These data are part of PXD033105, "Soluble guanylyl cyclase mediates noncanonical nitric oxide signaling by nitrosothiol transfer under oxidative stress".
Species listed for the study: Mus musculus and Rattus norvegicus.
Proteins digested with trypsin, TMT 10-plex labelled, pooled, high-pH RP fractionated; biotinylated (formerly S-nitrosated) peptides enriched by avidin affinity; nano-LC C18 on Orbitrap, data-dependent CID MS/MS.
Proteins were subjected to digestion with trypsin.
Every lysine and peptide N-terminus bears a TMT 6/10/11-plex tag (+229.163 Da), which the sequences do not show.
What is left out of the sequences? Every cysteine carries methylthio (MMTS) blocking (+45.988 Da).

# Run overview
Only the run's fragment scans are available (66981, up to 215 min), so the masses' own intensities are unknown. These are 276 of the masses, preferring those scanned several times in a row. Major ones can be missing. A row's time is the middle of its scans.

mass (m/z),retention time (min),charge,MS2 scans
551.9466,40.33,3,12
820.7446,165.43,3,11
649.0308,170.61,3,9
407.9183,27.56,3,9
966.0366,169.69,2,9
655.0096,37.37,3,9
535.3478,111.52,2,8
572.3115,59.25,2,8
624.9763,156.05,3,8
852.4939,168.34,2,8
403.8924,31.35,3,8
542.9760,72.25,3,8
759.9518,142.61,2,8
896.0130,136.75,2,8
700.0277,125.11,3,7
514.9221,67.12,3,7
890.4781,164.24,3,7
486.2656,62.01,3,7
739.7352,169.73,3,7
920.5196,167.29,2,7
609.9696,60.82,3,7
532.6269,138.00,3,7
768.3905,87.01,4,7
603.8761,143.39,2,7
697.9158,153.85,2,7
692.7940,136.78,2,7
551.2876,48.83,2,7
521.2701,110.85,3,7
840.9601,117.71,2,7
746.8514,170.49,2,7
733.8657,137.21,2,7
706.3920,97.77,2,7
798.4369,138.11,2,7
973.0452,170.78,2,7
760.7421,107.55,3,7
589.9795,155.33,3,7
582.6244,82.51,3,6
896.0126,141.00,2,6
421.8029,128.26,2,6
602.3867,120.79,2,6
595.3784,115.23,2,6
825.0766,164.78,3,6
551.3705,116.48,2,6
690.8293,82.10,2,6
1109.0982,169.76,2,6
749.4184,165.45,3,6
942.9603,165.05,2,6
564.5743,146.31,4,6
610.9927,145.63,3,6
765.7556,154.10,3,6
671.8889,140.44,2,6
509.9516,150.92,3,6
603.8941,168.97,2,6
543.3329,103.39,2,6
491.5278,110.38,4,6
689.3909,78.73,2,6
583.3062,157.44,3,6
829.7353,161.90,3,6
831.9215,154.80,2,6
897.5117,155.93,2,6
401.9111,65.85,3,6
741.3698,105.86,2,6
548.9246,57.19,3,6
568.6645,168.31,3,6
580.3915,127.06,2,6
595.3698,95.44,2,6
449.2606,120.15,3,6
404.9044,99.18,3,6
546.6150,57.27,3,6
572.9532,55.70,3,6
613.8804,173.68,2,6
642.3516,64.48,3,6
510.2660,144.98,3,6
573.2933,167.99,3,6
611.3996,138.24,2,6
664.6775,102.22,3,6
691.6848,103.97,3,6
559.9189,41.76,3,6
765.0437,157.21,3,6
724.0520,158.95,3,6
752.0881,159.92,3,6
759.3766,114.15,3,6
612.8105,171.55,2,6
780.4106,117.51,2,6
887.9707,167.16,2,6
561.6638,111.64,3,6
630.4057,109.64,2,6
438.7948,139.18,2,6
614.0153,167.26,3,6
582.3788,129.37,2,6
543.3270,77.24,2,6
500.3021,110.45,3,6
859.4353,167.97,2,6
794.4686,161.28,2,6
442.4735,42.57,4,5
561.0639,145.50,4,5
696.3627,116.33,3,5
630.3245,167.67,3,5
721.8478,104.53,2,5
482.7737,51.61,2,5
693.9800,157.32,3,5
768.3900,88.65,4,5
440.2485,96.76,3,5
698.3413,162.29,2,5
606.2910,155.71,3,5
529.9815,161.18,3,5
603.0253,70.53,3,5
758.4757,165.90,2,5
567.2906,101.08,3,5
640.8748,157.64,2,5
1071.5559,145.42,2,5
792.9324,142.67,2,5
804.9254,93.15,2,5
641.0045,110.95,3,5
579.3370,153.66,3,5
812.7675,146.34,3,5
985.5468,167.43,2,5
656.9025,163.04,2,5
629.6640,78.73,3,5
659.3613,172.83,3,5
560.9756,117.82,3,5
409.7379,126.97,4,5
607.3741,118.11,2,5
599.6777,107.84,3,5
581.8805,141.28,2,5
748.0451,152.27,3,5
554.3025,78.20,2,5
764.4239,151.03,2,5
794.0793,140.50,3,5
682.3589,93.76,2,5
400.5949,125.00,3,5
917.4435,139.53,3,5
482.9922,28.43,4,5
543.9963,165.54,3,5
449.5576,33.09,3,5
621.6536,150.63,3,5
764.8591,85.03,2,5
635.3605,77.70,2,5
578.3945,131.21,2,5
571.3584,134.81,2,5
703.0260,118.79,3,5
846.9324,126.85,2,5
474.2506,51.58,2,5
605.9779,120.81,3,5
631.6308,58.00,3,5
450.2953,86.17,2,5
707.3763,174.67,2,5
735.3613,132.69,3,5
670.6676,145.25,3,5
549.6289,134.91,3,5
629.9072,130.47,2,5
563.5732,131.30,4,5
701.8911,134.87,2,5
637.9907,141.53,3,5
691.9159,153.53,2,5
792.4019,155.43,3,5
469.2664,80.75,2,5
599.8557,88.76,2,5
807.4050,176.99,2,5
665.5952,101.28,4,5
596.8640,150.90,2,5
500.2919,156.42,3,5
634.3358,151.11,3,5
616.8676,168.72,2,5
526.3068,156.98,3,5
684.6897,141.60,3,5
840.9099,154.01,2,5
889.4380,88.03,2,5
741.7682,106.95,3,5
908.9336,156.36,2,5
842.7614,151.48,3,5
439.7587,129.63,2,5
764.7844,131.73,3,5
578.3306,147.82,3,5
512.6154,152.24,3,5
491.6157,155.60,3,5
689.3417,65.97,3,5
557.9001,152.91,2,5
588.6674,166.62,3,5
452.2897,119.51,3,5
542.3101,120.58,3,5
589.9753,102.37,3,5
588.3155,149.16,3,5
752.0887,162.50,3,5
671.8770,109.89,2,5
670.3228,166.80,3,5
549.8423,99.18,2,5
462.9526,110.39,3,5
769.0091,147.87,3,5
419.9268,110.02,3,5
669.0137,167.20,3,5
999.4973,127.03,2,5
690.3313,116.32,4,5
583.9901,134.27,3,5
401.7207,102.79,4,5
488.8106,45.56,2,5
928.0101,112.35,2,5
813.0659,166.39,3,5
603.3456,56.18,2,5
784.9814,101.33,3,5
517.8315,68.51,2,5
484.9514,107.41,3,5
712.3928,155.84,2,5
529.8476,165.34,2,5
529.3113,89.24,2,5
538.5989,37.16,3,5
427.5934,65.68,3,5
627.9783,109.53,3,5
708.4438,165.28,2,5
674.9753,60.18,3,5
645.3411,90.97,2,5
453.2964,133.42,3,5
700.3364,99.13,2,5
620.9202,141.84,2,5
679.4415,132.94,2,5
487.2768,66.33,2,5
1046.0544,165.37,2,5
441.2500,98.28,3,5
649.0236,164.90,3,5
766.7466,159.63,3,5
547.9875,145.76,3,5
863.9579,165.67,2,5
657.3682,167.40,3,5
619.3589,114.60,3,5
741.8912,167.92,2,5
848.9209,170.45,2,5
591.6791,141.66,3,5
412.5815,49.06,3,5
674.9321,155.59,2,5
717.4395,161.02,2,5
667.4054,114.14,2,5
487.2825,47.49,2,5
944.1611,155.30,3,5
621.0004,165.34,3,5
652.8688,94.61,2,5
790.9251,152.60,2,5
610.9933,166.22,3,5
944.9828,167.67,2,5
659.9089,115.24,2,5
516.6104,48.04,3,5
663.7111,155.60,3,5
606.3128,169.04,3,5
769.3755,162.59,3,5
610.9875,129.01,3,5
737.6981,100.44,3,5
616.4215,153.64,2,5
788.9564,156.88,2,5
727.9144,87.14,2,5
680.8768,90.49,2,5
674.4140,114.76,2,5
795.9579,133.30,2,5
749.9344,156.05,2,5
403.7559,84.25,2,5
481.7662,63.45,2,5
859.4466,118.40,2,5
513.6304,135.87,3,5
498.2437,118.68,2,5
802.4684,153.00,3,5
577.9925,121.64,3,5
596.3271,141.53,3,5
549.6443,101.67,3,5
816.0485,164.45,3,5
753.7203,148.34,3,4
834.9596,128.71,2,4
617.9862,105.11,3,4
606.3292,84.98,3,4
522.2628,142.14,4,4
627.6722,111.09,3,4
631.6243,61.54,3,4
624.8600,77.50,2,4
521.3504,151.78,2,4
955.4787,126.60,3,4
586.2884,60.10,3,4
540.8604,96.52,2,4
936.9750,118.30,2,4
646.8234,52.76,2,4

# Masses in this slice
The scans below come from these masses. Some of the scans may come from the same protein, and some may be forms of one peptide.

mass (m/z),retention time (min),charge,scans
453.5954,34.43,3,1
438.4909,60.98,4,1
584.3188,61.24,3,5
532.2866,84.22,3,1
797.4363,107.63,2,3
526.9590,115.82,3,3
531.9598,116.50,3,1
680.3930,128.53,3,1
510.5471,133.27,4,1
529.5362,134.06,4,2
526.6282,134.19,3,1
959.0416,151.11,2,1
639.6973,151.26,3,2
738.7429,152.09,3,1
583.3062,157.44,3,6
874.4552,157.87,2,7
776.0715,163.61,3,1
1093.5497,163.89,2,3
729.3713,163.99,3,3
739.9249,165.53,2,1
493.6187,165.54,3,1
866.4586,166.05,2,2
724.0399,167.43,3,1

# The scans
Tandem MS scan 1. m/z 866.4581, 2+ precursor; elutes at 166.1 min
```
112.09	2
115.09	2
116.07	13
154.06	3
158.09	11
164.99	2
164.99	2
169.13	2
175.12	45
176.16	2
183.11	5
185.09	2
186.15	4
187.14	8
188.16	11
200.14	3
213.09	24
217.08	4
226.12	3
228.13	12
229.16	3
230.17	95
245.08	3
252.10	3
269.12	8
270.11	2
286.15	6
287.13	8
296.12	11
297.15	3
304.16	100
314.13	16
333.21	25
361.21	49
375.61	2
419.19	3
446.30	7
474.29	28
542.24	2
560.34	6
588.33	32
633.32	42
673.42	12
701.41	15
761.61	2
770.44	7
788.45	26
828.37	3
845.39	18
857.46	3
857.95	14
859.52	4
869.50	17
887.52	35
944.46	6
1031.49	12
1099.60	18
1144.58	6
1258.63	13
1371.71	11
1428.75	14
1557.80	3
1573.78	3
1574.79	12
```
Interpreted peaks: 112.09 [imm R-NH3]; 158.09 [y1-NH3]; 175.12 [y1]; 185.09 [int PD-CO]; 200.14 [int IN-CO]; 213.09 [int PD]; 217.08 [int DT]; 228.13 [int IN]; 230.17 [cleaved tag]; 245.08 [int DE]; 286.15 [y2-H2O]; 287.13 [y2-NH3]; 296.12 [int PDT-H2O]; 304.16 [y2]; 314.13 [int PDT]; 333.21 [a1]; 361.21 [b1]; 419.19 [y3]; 446.30 [a2]; 474.29 [b2]; 542.24 [int PDTID]; 560.34 [a3]; 588.33 [b3]; 633.32 [y5]; 673.42 [a4]; 701.41 [b4]; 770.44 [b5-H2O]; 788.45 [b5]; 828.37 [y7-NH3]; 845.39 [y7]; 857.46 [precursor-H2O++]; 857.95 [precursor-NH3++]; 859.52 [a6]; 869.50 [b6-H2O]; 887.52 [b6]; 944.46 [y8]; 1031.49 [y9]; 1099.60 [b8]; 1144.58 [y10]; 1258.63 [y11]; 1371.71 [y12]; 1428.75 [b11]; 1557.80 [b12]
Ranking:
1. MINLSVPDTIDER: very high
Source protein: Plastin-3 (Pls3, Q63598, Rattus norvegicus) (or a close relative)

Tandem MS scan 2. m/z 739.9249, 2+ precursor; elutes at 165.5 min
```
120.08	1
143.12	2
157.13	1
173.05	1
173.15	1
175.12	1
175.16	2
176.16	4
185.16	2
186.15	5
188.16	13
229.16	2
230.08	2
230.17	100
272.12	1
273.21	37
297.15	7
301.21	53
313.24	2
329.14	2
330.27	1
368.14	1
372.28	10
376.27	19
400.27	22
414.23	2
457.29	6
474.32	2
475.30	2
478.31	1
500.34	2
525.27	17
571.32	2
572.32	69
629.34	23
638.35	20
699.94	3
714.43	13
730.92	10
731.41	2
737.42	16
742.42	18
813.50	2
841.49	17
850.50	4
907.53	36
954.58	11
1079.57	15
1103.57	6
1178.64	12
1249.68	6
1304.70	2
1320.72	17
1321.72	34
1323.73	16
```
Interpreted peaks: 173.05 [int GD]; 230.08 [int GDG]; 230.17 [cleaved tag]; 272.12 [int VGD]; 273.21 [a1]; 301.21 [b1]; 329.14 [int VGDG]; 372.28 [a2]; 376.27 [y1]; 400.27 [b2]; 457.29 [b3]; 525.27 [y2]; 572.32 [b4]; 629.34 [b5]; 638.35 [y3]; 714.43 [a6]; 730.92 [precursor-H2O++]; 731.41 [precursor-NH3++]; 737.42 [y4]; 742.42 [b6]; 813.50 [a7]; 841.49 [b7]; 850.50 [y5]; 907.53 [y6]; 954.58 [b8]; 1079.57 [y8]; 1103.57 [b9]; 1178.64 [y9]
Ranking:
1. AVGDGIVLCK: very high
Source protein: Plastin-3 (Pls3, Q63598, Rattus norvegicus) (or a close relative)

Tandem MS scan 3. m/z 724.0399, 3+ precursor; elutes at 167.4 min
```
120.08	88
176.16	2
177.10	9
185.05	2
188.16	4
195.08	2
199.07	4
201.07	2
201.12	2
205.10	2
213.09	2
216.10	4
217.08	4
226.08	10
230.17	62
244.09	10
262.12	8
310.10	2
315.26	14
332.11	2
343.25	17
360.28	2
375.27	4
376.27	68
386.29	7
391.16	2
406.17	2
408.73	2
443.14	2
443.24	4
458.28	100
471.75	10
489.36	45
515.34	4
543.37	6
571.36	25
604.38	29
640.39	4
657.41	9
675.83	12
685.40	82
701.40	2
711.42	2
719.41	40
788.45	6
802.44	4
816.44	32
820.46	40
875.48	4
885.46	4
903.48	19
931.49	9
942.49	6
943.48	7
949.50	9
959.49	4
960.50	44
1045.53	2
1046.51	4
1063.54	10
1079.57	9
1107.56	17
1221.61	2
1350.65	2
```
Interpreted peaks: 120.08 [imm F]; 177.10 [int GF-CO]; 199.07 [int TD-H2O]; 205.10 [int GF]; 216.10 [int NE-CO]; 217.08 [int TD]; 226.08 [int NE-H2O]; 230.17 [cleaved tag]; 244.09 [int NE]; 262.12 [int FN]; 315.26 [a1]; 332.11 [int TDD]; 343.25 [b1]; 376.27 [y1]; 391.16 [int FNE]; 406.17 [int SGFN]; 458.28 [b2]; 489.36 [y2]; 543.37 [a3]; 571.36 [b3]; 604.38 [y3]; 657.41 [a4]; 685.40 [b4]; 701.40 [y4-H2O]; 719.41 [y4]; 788.45 [a5]; 802.44 [y5-H2O]; 816.44 [b5]; 820.46 [y5]; 875.48 [a6]; 885.46 [b6-H2O]; 903.48 [b6]; 931.49 [y6-H2O]; 942.49 [b7-H2O]; 943.48 [b7-NH3]; 949.50 [y6]; 960.50 [b7]; 1045.53 [y7-H2O]; 1046.51 [y7-NH3]; 1063.54 [y7]; 1079.57 [a8]; 1107.56 [b8]; 1221.61 [b9]; 1350.65 [b10]
Ranking:
1. IDINMSGFNETDDLK: very high
Source protein: Plastin-3 (Pls3, Q63598, Rattus norvegicus)

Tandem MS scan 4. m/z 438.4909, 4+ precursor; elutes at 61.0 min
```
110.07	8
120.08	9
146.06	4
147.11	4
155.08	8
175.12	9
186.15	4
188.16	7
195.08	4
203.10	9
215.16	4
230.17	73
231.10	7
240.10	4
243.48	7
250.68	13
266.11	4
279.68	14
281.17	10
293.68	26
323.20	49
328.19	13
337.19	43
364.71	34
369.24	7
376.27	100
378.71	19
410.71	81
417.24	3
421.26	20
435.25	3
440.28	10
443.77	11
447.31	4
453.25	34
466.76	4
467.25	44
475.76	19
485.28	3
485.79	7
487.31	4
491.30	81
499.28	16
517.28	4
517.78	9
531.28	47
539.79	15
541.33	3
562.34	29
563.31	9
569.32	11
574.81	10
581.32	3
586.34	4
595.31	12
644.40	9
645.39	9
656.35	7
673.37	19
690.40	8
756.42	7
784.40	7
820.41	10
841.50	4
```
Interpreted peaks: 230.17 [cleaved tag]; 293.68 [b3++]; 328.19 [b4-H2O++]; 337.19 [b4++]; 376.27 [y1]; 410.71 [b5++]; 440.28 [b2-NH3]; 467.25 [b6++]; 491.30 [y2]; 531.28 [b7++]; 539.79 [y7++]; 562.34 [y3]; 569.32 [b3-NH3]; 586.34 [b3]; 595.31 [b8++]; 656.35 [b4-NH3]; 690.40 [y4]; 756.42 [b5-CH4SO]; 820.41 [b5]
Ranking:
1. RAESM(+15.99)LQQADK: very high
Source protein: Plastin-3 (Pls3, Q63598, Rattus norvegicus)

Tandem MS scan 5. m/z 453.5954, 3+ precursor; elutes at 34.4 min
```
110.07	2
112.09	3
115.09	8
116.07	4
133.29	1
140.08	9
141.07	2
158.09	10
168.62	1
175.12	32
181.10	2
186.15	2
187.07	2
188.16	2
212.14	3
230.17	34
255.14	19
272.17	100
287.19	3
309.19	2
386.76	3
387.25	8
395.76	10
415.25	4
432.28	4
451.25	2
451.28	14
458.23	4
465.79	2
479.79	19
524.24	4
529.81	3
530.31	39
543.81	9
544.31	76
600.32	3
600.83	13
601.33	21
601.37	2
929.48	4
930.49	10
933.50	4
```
Interpreted peaks: 112.09 [imm R-NH3]; 158.09 [y1-NH3]; 175.12 [y1]; 187.07 [int EG]; 230.17 [cleaved tag]; 255.14 [y2-NH3]; 272.17 [y2]; 287.19 [b1]; 386.76 [b3++]; 387.25 [a2]; 415.25 [b2]; 451.28 [b4++]; 458.23 [y4]; 479.79 [b5++]; 544.31 [b6++]
Ranking:
1. GQKEGEPR: very high
Source protein: Plastin-3 (Pls3, Q63598, Rattus norvegicus)

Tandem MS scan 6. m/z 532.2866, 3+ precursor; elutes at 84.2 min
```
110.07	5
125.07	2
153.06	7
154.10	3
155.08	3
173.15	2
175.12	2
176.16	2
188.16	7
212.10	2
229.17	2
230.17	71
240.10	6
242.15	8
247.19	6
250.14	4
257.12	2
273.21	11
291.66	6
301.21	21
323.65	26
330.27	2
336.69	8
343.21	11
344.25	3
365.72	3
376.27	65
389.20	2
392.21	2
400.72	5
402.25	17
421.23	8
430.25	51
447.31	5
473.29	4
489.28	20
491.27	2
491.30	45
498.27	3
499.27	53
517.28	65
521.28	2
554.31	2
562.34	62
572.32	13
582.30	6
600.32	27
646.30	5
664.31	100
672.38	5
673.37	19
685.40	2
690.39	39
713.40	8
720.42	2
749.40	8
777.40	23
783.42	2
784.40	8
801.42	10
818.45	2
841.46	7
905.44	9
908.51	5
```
Relative to scan 4, the neutral mass is about 156.10 Da lighter. Shared peaks include scan 4's y1, y2, y3 and y4. Moved by the same mass: that scan's b3 to 430.25 (b2 here), b5 to 664.31 (b4 here).
Interpreted peaks: 230.17 [cleaved tag]; 242.15 [int LQ]; 257.12 [int QQ]; 273.21 [a1]; 301.21 [b1]; 336.69 [y4-H2O++]; 376.27 [y1]; 400.72 [y5-H2O++]; 402.25 [a2]; 430.25 [b2]; 473.29 [y2-H2O]; 489.28 [a3]; 491.30 [y2]; 499.27 [b3-H2O]; 517.28 [b3]; 562.34 [y3]; 600.32 [b4-CH4SO]; 646.30 [b4-H2O]; 664.31 [b4]; 672.38 [y4-H2O]; 673.37 [y4-NH3]; 690.39 [y4]; 713.40 [b5-CH4SO]; 749.40 [a5]; 777.40 [b5]; 801.42 [y5-NH3]; 818.45 [y5]; 841.46 [b6-CH4SO]
Ranking:
1. AESM(+15.99)LQQADK: very high
Source protein: Plastin-3 (Pls3, Q63598, Rattus norvegicus)

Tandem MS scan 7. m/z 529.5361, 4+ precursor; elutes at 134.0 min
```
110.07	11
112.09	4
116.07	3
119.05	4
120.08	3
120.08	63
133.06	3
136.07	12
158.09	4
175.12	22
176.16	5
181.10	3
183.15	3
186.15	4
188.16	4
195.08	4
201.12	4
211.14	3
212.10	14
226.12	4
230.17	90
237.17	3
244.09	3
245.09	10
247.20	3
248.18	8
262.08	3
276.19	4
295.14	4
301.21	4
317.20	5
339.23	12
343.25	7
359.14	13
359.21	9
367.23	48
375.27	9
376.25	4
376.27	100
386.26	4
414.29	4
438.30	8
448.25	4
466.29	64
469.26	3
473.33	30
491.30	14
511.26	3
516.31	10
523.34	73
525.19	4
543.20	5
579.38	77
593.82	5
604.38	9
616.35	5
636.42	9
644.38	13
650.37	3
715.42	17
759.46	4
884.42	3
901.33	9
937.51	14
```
Interpreted peaks: 110.07 [imm H]; 120.08 [imm F]; 183.15 [int IP-CO]; 211.14 [int IP]; 212.10 [int NP]; 230.17 [cleaved tag]; 245.09 [int PM(+15.99)]; 262.08 [int M(+15.99)N]; 339.23 [a1]; 359.14 [int PM(+15.99)N]; 367.23 [b1]; 376.27 [y1]; 438.30 [a2]; 466.29 [b2]; 469.26 [b6++]; 523.34 [y2]; 543.20 [int PNTDD]; 579.38 [b3]; 636.42 [y3]; 759.46 [b5-CH4SO]; 937.51 [b6]
Ranking:
1. HVIPM(+15.99)NPNTDDLFK: very high
Source protein: Plastin-3 (Pls3, Q63598, Rattus norvegicus)

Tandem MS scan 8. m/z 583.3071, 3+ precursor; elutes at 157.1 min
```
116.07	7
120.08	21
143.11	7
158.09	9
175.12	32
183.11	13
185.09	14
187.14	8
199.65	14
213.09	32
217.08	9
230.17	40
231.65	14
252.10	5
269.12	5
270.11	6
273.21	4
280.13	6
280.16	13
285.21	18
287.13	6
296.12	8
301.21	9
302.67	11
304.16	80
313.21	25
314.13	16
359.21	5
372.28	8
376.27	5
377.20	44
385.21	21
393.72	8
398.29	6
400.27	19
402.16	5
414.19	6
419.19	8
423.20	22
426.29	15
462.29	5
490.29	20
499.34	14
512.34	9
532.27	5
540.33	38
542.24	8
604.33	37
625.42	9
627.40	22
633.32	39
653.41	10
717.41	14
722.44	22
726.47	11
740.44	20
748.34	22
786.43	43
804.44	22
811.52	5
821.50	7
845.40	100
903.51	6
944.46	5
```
Against scan 1, the neutral mass is about 16.00 Da heavier. Shared peaks include that scan's y1, y2, y3, y5, y7 and y8. Moved by the same mass: that scan's b1 to 377.20, b2 to 490.29, b3 to 604.33, b4 to 717.41, b5 to 804.44.
Interpreted peaks: 158.09 [y1-NH3]; 175.12 [y1]; 185.09 [int PD-CO]; 213.09 [int PD]; 217.08 [int DT]; 230.17 [cleaved tag]; 287.13 [y2-NH3]; 296.12 [int PDT-H2O]; 304.16 [y2]; 314.13 [int PDT]; 377.20 [b1]; 402.16 [y3-NH3]; 414.19 [y7-H2O++]; 419.19 [y3]; 423.20 [y7++]; 426.29 [b2-CH4SO]; 462.29 [a2]; 490.29 [b2]; 532.27 [y4]; 540.33 [b3-CH4SO]; 542.24 [int PDTID]; 604.33 [b3]; 633.32 [y5]; 653.41 [b4-CH4SO]; 717.41 [b4]; 740.44 [b5-CH4SO]; 748.34 [y6]; 786.43 [b5-H2O]; 804.44 [b5]; 845.40 [y7]; 903.51 [b6]; 944.46 [y8]
Ranking:
1. M(+15.99)INLSVPDTIDER: very high
Source protein: Plastin-3 (Pls3, Q63598, Rattus norvegicus) (or a close relative)

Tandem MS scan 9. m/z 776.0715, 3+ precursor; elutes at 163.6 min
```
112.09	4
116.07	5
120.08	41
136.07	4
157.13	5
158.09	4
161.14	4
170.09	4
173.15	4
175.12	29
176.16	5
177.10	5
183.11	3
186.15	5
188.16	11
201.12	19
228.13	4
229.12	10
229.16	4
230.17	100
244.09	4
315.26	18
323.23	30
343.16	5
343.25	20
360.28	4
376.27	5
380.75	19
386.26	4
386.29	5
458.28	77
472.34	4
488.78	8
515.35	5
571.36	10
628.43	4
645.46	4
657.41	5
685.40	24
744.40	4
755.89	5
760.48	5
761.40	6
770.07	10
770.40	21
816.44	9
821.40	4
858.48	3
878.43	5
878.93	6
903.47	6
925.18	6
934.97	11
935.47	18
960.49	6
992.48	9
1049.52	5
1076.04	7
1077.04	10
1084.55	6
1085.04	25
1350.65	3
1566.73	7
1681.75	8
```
Against scan 3, the neutral mass is about 156.09 Da heavier. Shared peaks include that scan's b1, b2, b3, b4, b5, b6, b7 and b10. Moved by the same mass: that scan's y2 to 645.46 (y3 here), y3 to 760.48 (y4 here).
Interpreted peaks: 112.09 [imm R-NH3]; 120.08 [imm F]; 158.09 [y1-NH3]; 175.12 [y1]; 201.12 [int DI-CO]; 228.13 [int IN]; 229.12 [int DI]; 230.17 [cleaved tag]; 244.09 [int NE]; 315.26 [a1]; 323.23 [y3++]; 343.16 [int DIN]; 343.25 [b1]; 380.75 [y4++]; 458.28 [b2]; 488.78 [y6++]; 515.35 [y2-NH3]; 571.36 [b3]; 628.43 [y3-NH3]; 645.46 [y3]; 657.41 [a4]; 685.40 [b4]; 755.89 [y11++]; 760.48 [y4]; 770.07 [precursor-H2O+++]; 770.40 [precursor-NH3+++]; 816.44 [b5]; 821.40 [y12++]; 858.48 [y5-NH3]; 878.43 [y13++]; 878.93 [y13++ 13C]; 903.47 [b6]; 934.97 [y14++]; 935.47 [y14++ 13C]; 960.49 [b7]; 992.48 [y15++]; 1350.65 [b10]; 1566.73 [b12]; 1681.75 [b13]
Ranking:
1. IDINMSGFNETDDLKR: very high
Source protein: Plastin-3 (Pls3, Q63598, Rattus norvegicus)

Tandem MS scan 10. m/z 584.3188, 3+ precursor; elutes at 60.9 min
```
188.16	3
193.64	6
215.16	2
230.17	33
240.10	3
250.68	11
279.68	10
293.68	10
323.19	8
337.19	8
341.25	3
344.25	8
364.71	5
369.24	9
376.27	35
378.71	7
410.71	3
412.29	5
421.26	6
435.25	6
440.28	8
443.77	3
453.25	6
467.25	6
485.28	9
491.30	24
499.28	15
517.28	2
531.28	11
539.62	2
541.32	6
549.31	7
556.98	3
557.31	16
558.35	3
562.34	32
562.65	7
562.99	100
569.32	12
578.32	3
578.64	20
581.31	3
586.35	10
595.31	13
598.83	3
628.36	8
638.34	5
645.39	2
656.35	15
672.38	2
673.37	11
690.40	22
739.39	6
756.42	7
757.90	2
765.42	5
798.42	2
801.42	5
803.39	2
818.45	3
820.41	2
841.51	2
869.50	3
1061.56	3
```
The same neutral mass as scan 4, at another charge and at about the same time. Shared peaks include that scan's b5++, b6++, b7++, b8++, y1, y2, y3 and y4.
Interpreted peaks: 193.64 [b1++]; 230.17 [cleaved tag]; 293.68 [b3++]; 337.19 [b4++]; 376.27 [y1]; 410.71 [b5++]; 440.28 [b2-NH3]; 467.25 [b6++]; 491.30 [y2]; 531.28 [b7++]; 558.35 [a3]; 562.34 [y3]; 562.99 [precursor-CH4SO+++]; 569.32 [b3-NH3]; 578.32 [precursor-H2O+++]; 578.64 [precursor-NH3+++]; 586.35 [b3]; 595.31 [b8++]; 645.39 [a4]; 656.35 [b4-NH3]; 672.38 [y4-H2O]; 673.37 [b4]; 690.40 [y4]; 756.42 [b5-CH4SO]; 801.42 [y5-NH3]; 803.39 [b5-NH3]; 818.45 [y5]; 820.41 [b5]; 869.50 [b6-CH4SO]; 1061.56 [b7]
Ranking:
1. RAESM(+15.99)LQQADK: very high
Source protein: Plastin-3 (Pls3, Q63598, Rattus norvegicus)

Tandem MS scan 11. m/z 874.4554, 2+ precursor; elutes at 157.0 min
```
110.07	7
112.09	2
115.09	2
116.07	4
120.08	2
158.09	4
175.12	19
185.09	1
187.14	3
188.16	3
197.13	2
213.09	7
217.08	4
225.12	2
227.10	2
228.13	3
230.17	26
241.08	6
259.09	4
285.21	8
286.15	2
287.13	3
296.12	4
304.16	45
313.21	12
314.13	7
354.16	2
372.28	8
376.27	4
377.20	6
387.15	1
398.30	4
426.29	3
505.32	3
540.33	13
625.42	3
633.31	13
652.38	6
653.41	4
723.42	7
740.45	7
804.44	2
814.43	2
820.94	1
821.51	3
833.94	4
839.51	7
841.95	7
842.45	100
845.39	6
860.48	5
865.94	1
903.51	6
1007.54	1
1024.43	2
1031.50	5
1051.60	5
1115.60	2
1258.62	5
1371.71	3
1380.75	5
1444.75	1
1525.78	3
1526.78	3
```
Same neutral mass as scan 8, in a different charge state and at about the same time. Shared peaks include scan 8's b1, b5, b6, y1, y2, y5 and y7.
Interpreted peaks: 112.09 [imm R-NH3]; 158.09 [y1-NH3]; 175.12 [y1]; 230.17 [cleaved tag]; 286.15 [y2-H2O]; 287.13 [y2-NH3]; 296.12 [int PDT-H2O]; 304.16 [y2]; 314.13 [int PDT]; 377.20 [b1]; 426.29 [b2-CH4SO]; 540.33 [b3-CH4SO]; 633.31 [y5]; 653.41 [b4-CH4SO]; 740.45 [b5-CH4SO]; 804.44 [b5]; 839.51 [b6-CH4SO]; 842.45 [precursor-CH4SO++]; 845.39 [y7]; 865.94 [precursor-NH3++]; 903.51 [b6]; 1031.50 [y9]; 1051.60 [b8-CH4SO]; 1115.60 [b8]; 1258.62 [y11]; 1371.71 [y12]; 1380.75 [b11-CH4SO]; 1444.75 [b11]
Ranking:
1. M(+15.99)INLSVPDTIDER: very high
Source protein: Plastin-3 (Pls3, Q63598, Rattus norvegicus) (or a close relative)

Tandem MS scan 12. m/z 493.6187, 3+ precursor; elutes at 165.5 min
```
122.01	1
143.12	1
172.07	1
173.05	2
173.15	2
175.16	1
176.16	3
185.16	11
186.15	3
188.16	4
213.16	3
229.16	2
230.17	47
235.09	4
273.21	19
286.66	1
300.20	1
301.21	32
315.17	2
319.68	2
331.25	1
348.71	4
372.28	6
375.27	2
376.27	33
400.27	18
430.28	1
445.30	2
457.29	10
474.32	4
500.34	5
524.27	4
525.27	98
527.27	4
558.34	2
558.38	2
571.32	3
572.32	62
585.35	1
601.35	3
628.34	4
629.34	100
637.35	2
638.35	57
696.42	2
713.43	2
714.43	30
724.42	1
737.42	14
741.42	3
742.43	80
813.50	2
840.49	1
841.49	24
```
Same neutral mass as scan 2, at another charge and at about the same time. Shared peaks include that scan's b4, b5, b6, b7, y1, y2, y3 and y4.
Interpreted peaks: 173.05 [int GD]; 185.16 [int IV-CO]; 213.16 [int IV]; 230.17 [cleaved tag]; 273.21 [a1]; 301.21 [b1]; 319.68 [y3++]; 372.28 [a2]; 376.27 [y1]; 400.27 [b2]; 457.29 [b3]; 525.27 [y2]; 572.32 [b4]; 601.35 [a5]; 629.34 [b5]; 638.35 [y3]; 714.43 [a6]; 724.42 [b6-H2O]; 737.42 [y4]; 742.43 [b6]; 813.50 [a7]; 841.49 [b7]
Ranking:
1. AVGDGIVLCK: very high
Source protein: Plastin-3 (Pls3, Q63598, Rattus norvegicus) (or a close relative)

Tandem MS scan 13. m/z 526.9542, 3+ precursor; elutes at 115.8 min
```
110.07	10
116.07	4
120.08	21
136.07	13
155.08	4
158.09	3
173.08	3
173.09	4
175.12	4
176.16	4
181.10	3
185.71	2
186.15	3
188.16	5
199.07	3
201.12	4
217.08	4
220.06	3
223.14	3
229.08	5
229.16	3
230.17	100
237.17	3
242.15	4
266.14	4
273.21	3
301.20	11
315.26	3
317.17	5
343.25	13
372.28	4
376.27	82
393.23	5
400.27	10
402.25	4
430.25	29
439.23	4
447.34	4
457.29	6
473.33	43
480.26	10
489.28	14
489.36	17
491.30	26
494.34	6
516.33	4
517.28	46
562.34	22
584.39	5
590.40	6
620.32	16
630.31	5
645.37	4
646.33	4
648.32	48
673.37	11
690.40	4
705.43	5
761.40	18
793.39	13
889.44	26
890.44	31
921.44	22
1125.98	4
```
Relative to scan 6, the neutral mass is about 16.00 Da lighter. The peaks in common include scan 6's b1, b2, b3, y1, y2, y3 and y4. Moved by the same mass: scan 6's b4 to 648.32, b5 to 761.40.
Interpreted peaks: 230.17 [cleaved tag]; 273.21 [a1]; 301.20 [b1]; 376.27 [y1]; 402.25 [a2]; 430.25 [b2]; 489.28 [a3]; 491.30 [y2]; 517.28 [b3]; 562.34 [y3]; 620.32 [a4]; 630.31 [b4-H2O]; 648.32 [b4]; 673.37 [y4-NH3]; 690.40 [y4]; 761.40 [b5]
Ranking:
1. AESMLQQADK: very high
Source protein: Plastin-3 (Pls3, Q63598, Rattus norvegicus)

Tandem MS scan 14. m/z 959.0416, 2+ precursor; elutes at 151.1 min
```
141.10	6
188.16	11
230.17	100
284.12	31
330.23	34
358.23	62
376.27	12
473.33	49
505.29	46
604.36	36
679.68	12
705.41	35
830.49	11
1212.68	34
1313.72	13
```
Interpreted peaks: 230.17 [cleaved tag]; 284.12 [int PAD]; 330.23 [a1]; 358.23 [b1]; 376.27 [y1]; 473.33 [y2]; 505.29 [b2]; 604.36 [b3]; 705.41 [b4]; 830.49 [y6]; 1212.68 [y10]; 1313.72 [y11]
Ranking:
1. QFVTPADVVSGNPK: very high
Source protein: Plastin-3 (Pls3, Q63598, Rattus norvegicus) (or a close relative)

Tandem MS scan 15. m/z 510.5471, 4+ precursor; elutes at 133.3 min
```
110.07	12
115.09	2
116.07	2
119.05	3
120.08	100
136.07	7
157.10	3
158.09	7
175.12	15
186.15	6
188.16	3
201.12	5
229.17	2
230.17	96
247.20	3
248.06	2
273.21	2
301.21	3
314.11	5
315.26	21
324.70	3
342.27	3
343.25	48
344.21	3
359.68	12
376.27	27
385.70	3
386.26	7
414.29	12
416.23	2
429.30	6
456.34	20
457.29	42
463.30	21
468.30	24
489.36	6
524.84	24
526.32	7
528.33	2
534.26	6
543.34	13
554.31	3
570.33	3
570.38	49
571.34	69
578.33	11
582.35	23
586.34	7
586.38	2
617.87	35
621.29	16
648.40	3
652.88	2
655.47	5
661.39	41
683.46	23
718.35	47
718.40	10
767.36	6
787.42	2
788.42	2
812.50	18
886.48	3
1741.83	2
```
Interpreted peaks: 120.08 [imm F]; 230.17 [cleaved tag]; 315.26 [a1]; 343.25 [b1]; 376.27 [y1]; 429.30 [a2]; 457.29 [b2]; 463.30 [y2]; 468.30 [y4++]; 524.84 [y5++]; 543.34 [a3]; 554.31 [b3-NH3]; 571.34 [b3]; 578.33 [y3]; 582.35 [y6++]; 586.38 [int DIK]; 617.87 [y7++]; 661.39 [y8++]; 718.40 [b4]; 787.42 [b5-H2O]
Ranking:
1. INNFSADIKDSK: very high
Source protein: Plastin-3 (Pls3, Q63598, Rattus norvegicus)

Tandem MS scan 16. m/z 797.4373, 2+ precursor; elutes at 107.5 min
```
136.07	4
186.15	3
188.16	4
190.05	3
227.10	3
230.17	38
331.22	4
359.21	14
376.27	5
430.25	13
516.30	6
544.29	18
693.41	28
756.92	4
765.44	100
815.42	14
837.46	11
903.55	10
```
Interpreted peaks: 136.07 [imm Y]; 230.17 [cleaved tag]; 331.22 [a1]; 359.21 [b1]; 376.27 [y1]; 430.25 [b2]; 516.30 [a3]; 544.29 [b3]; 693.41 [y4]; 765.44 [precursor-CH4SO++]; 903.55 [y6]
Ranking:
1. EANM(+15.99)PLPGYK: very high
Source protein: Plastin-3 (Pls3, Q63598, Rattus norvegicus)

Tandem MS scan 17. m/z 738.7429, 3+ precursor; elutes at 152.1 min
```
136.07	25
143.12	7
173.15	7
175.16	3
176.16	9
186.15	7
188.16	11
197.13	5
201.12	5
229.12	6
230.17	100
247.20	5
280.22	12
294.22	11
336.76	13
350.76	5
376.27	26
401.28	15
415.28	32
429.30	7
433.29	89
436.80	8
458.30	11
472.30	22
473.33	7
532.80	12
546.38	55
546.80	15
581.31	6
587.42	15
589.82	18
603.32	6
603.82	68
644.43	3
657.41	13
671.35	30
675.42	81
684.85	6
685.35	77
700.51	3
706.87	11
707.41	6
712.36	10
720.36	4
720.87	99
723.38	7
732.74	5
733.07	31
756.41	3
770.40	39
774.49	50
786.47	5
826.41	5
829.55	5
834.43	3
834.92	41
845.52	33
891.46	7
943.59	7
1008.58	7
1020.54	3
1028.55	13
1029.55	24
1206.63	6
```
Interpreted peaks: 136.07 [imm Y]; 201.12 [int VE-CO]; 229.12 [int VE]; 230.17 [cleaved tag]; 294.22 [b1++]; 350.76 [b2++]; 376.27 [y1]; 415.28 [b3++]; 433.29 [y2]; 472.30 [b4++]; 546.38 [y3]; 546.80 [b5++]; 587.42 [b1]; 603.82 [b6++]; 657.41 [y4-H2O]; 675.42 [y4]; 685.35 [b7++]; 700.51 [b2]; 712.36 [b8-NH3++]; 720.87 [b8++]; 732.74 [precursor-H2O+++]; 733.07 [precursor-NH3+++]; 770.40 [b9++]; 774.49 [y5]; 826.41 [b10-NH3++]; 829.55 [b3]; 834.92 [b10++]; 845.52 [y6]; 891.46 [b11++]; 943.59 [b4]; 1008.58 [y7]; 1206.63 [b6]
Ranking:
1. KLENCNYAVELGK: high
2. KIENCNYAVELGK: very low
Source protein: Plastin-3 (Pls3, Q63598, Rattus norvegicus) (or a close relative)

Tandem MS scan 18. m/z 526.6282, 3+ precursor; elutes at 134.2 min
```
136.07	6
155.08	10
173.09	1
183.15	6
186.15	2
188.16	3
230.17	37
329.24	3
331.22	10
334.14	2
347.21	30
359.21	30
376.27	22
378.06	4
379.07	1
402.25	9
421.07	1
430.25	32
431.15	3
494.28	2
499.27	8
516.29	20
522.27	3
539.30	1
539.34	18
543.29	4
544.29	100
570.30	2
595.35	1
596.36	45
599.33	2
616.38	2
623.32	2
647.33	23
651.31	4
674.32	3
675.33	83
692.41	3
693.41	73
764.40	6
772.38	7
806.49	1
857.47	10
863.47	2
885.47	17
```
Relative to scan 16, this peptide measures about 16.00 Da lighter. Shared peaks include scan 16's b1, b2, b3, y1 and y4.
Interpreted peaks: 136.07 [imm Y]; 155.08 [int PG]; 230.17 [cleaved tag]; 331.22 [a1]; 347.21 [y4++]; 359.21 [b1]; 376.27 [y1]; 402.25 [a2]; 430.25 [b2]; 516.29 [a3]; 539.34 [y2]; 544.29 [b3]; 596.36 [y3]; 647.33 [a4]; 675.33 [b4]; 693.41 [y4]; 772.38 [b5]; 806.49 [y5]; 857.47 [a6]; 885.47 [b6]
Ranking:
1. EANMPLPGYK: very high
Source protein: Plastin-3 (Pls3, Q63598, Rattus norvegicus)

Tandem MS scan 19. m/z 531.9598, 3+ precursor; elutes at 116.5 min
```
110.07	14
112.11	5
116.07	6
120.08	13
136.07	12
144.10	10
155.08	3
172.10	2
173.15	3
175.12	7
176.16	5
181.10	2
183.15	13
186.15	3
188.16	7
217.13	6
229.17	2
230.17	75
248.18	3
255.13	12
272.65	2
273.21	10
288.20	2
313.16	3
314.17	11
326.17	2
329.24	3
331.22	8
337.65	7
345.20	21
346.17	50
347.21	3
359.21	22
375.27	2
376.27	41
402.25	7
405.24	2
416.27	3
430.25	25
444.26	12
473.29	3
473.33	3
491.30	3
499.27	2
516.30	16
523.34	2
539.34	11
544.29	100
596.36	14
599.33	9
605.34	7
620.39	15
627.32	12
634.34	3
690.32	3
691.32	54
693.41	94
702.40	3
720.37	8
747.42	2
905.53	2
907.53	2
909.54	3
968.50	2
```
The same neutral mass as scan 16, at another charge, but 9 min later. The peaks in common include that scan's b1, b2, b3, y1 and y4.
Interpreted peaks: 136.07 [imm Y]; 155.08 [int PG]; 230.17 [cleaved tag]; 331.22 [a1]; 347.21 [y4++]; 359.21 [b1]; 376.27 [y1]; 402.25 [a2]; 430.25 [b2]; 516.30 [a3]; 539.34 [y2]; 544.29 [b3]; 596.36 [y3]; 627.32 [b4-CH4SO]; 691.32 [b4]; 693.41 [y4]
Ranking:
1. EANM(+15.99)PLPGYK: very high
Source protein: Plastin-3 (Pls3, Q63598, Rattus norvegicus)

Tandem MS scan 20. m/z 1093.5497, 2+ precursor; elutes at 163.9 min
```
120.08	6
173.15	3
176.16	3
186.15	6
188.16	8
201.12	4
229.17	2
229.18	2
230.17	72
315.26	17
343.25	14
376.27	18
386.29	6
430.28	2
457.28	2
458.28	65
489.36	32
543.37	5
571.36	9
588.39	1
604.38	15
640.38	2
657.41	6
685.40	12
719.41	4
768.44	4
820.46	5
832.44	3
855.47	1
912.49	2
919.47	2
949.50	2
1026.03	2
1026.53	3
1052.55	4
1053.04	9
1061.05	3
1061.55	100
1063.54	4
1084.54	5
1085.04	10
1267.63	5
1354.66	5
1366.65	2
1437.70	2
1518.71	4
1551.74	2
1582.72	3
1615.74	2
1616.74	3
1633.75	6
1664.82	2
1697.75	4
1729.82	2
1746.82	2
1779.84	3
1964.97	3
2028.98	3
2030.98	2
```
Compared with scan 3, the neutral mass is about 15.99 Da heavier. Shared peaks include that scan's b4, y1, y2, y3, y4, y5, y6 and y7. Shifted by that mass: that scan's b5 to 832.44, b6 to 919.47, b10 to 1366.65.
Interpreted peaks: 120.08 [imm F]; 230.17 [cleaved tag]; 315.26 [a1]; 343.25 [b1]; 376.27 [y1]; 430.28 [a2]; 458.28 [b2]; 489.36 [y2]; 543.37 [a3]; 571.36 [b3]; 604.38 [y3]; 657.41 [a4]; 685.40 [b4]; 719.41 [y4]; 768.44 [b5-CH4SO]; 820.46 [y5]; 832.44 [b5]; 855.47 [b6-CH4SO]; 912.49 [b7-CH4SO]; 919.47 [b6]; 949.50 [y6]; 1061.55 [precursor-CH4SO++]; 1063.54 [y7]; 1084.54 [precursor-H2O++]; 1085.04 [precursor-NH3++]; 1267.63 [y9]; 1354.66 [y10]; 1366.65 [b10]; 1437.70 [y11-CH4SO]; 1518.71 [b12-CH4SO]; 1551.74 [y12-CH4SO]; 1582.72 [b12]; 1615.74 [y12]; 1616.74 [y12 13C]; 1633.75 [b13-CH4SO]; 1664.82 [y13-CH4SO]; 1697.75 [b13]; 1746.82 [b14-CH4SO]; 1779.84 [y14-CH4SO]
Ranking:
1. IDINM(+15.99)SGFNETDDLK: very high
Source protein: Plastin-3 (Pls3, Q63598, Rattus norvegicus)

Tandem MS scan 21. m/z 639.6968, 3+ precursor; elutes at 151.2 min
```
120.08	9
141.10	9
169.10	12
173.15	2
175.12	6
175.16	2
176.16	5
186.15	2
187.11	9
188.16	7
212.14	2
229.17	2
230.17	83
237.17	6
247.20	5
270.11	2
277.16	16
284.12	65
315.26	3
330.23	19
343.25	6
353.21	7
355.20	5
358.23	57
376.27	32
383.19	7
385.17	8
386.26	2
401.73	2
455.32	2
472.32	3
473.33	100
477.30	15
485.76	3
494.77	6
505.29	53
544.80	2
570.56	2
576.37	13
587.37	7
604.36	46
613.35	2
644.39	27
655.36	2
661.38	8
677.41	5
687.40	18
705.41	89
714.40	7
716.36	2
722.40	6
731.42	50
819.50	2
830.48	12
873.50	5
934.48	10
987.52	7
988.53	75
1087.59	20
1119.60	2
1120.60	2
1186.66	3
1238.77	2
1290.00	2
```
Same neutral mass as scan 14, at another charge and at about the same time. The peaks in common include scan 14's b1, b2, b3, b4, y1, y2 and y6.
Interpreted peaks: 120.08 [imm F]; 141.10 [int PA-CO]; 169.10 [int PA]; 187.11 [int VS]; 230.17 [cleaved tag]; 237.17 [y2++]; 284.12 [int PAD]; 330.23 [a1]; 358.23 [b1]; 376.27 [y1]; 383.19 [int PADV]; 385.17 [int TPAD]; 455.32 [y2-H2O]; 473.33 [y2]; 477.30 [a2]; 505.29 [b2]; 576.37 [a3]; 587.37 [y3]; 604.36 [b3]; 644.39 [y4]; 677.41 [a4]; 687.40 [b4-H2O]; 705.41 [b4]; 714.40 [y5-NH3]; 731.42 [y5]; 830.48 [y6]; 873.50 [b6]; 988.53 [b7]; 1087.59 [b8]; 1186.66 [b9]
Ranking:
1. QFVTPADVVSGNPK: very high
Source protein: Plastin-3 (Pls3, Q63598, Rattus norvegicus) (or a close relative)

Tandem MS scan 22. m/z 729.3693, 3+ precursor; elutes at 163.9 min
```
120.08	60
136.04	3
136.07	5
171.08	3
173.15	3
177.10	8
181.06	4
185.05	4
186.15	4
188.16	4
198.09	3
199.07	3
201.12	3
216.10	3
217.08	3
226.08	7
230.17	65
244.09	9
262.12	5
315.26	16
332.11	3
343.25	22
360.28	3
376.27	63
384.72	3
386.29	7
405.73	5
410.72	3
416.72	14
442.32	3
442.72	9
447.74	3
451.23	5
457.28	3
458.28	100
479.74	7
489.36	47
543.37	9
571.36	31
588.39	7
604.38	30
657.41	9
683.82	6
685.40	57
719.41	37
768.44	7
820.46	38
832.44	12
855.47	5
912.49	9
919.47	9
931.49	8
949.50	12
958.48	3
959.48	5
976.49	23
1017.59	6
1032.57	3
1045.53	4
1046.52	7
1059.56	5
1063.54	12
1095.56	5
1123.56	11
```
Same neutral mass as scan 20, in a different charge state and at about the same time. The peaks in common include scan 20's b6, y1, y2, y3, y4, y5, y6 and y7.
Interpreted peaks: 120.08 [imm F]; 199.07 [int TD-H2O]; 216.10 [int NE-CO]; 217.08 [int TD]; 226.08 [int NE-H2O]; 230.17 [cleaved tag]; 244.09 [int NE]; 262.12 [int FN]; 315.26 [a1]; 332.11 [int TDD]; 343.25 [b1]; 376.27 [y1]; 458.28 [b2]; 489.36 [y2]; 543.37 [a3]; 571.36 [b3]; 604.38 [y3]; 657.41 [a4]; 685.40 [b4]; 719.41 [y4]; 768.44 [b5-CH4SO]; 820.46 [y5]; 832.44 [b5]; 855.47 [b6-CH4SO]; 912.49 [b7-CH4SO]; 919.47 [b6]; 931.49 [y6-H2O]; 949.50 [y6]; 958.48 [b7-H2O]; 976.49 [b7]; 1045.53 [y7-H2O]; 1046.52 [y7-NH3]; 1059.56 [b8-CH4SO]; 1063.54 [y7]; 1095.56 [a8]; 1123.56 [b8]
Ranking:
1. IDINM(+15.99)SGFNETDDLK: very high
Source protein: Plastin-3 (Pls3, Q63598, Rattus norvegicus)

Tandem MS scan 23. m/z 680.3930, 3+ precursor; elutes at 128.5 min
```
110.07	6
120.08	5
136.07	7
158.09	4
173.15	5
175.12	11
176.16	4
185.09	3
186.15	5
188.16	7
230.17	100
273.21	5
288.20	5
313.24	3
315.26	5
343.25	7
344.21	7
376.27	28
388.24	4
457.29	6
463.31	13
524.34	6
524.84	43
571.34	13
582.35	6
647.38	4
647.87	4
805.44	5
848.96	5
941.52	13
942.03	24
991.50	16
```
Same neutral mass as scan 15, in a different charge state, but 5 min earlier. Recurring here: scan 15's b1, b2, b3, y1, y2, y5++ and y6++.
Interpreted peaks: 120.08 [imm F]; 230.17 [cleaved tag]; 315.26 [a1]; 343.25 [b1]; 376.27 [y1]; 457.29 [b2]; 463.31 [y2]; 524.84 [y5++]; 571.34 [b3]; 582.35 [y6++]; 805.44 [b5]; 848.96 [y11++]; 991.50 [b7]
Ranking:
1. INNFSADIKDSK: very high
Source protein: Plastin-3 (Pls3, Q63598, Rattus norvegicus)

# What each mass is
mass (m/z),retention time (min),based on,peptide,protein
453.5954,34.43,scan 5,GQKEGEPR,Pls3
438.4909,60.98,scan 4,RAESM(+15.99)LQQADK,Pls3
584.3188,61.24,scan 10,RAESM(+15.99)LQQADK,Pls3
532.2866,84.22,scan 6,AESM(+15.99)LQQADK,Pls3
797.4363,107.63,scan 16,EANM(+15.99)PLPGYK,Pls3
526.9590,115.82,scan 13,AESMLQQADK,Pls3
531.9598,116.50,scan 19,EANM(+15.99)PLPGYK,Pls3
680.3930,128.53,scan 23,INNFSADIKDSK,Pls3
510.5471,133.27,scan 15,INNFSADIKDSK,Pls3
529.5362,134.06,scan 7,HVIPM(+15.99)NPNTDDLFK,Pls3
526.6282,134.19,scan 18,EANMPLPGYK,Pls3
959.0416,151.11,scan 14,QFVTPADVVSGNPK,Pls3 (or a close relative)
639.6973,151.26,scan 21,QFVTPADVVSGNPK,Pls3 (or a close relative)
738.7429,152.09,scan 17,KLENCNYAVELGK,Pls3 (or a close relative)
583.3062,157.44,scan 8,M(+15.99)INLSVPDTIDER,Pls3 (or a close relative)
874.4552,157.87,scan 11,M(+15.99)INLSVPDTIDER,Pls3 (or a close relative)
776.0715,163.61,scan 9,IDINMSGFNETDDLKR,Pls3
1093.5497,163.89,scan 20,IDINM(+15.99)SGFNETDDLK,Pls3
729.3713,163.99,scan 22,IDINM(+15.99)SGFNETDDLK,Pls3
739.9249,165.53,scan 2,AVGDGIVLCK,Pls3 (or a close relative)
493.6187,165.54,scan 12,AVGDGIVLCK,Pls3 (or a close relative)
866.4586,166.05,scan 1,MINLSVPDTIDER,Pls3 (or a close relative)
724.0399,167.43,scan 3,IDINMSGFNETDDLK,Pls3

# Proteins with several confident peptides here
- Scans 1, 2, 3, 4, 5, 6, 7, 8, 9, 10, 11, 12, 13, 14, 15, 16, 17, 18, 19, 20, 21, 22 and 23: 12 peptides of Plastin-3 (Pls3, Q63598, Rattus norvegicus). These scans cover residues 43-52, 145-181, 289-300, 313-346, 351-364 and 459-471 of its 630 residues. 4 of the peptides could also come from a close relative.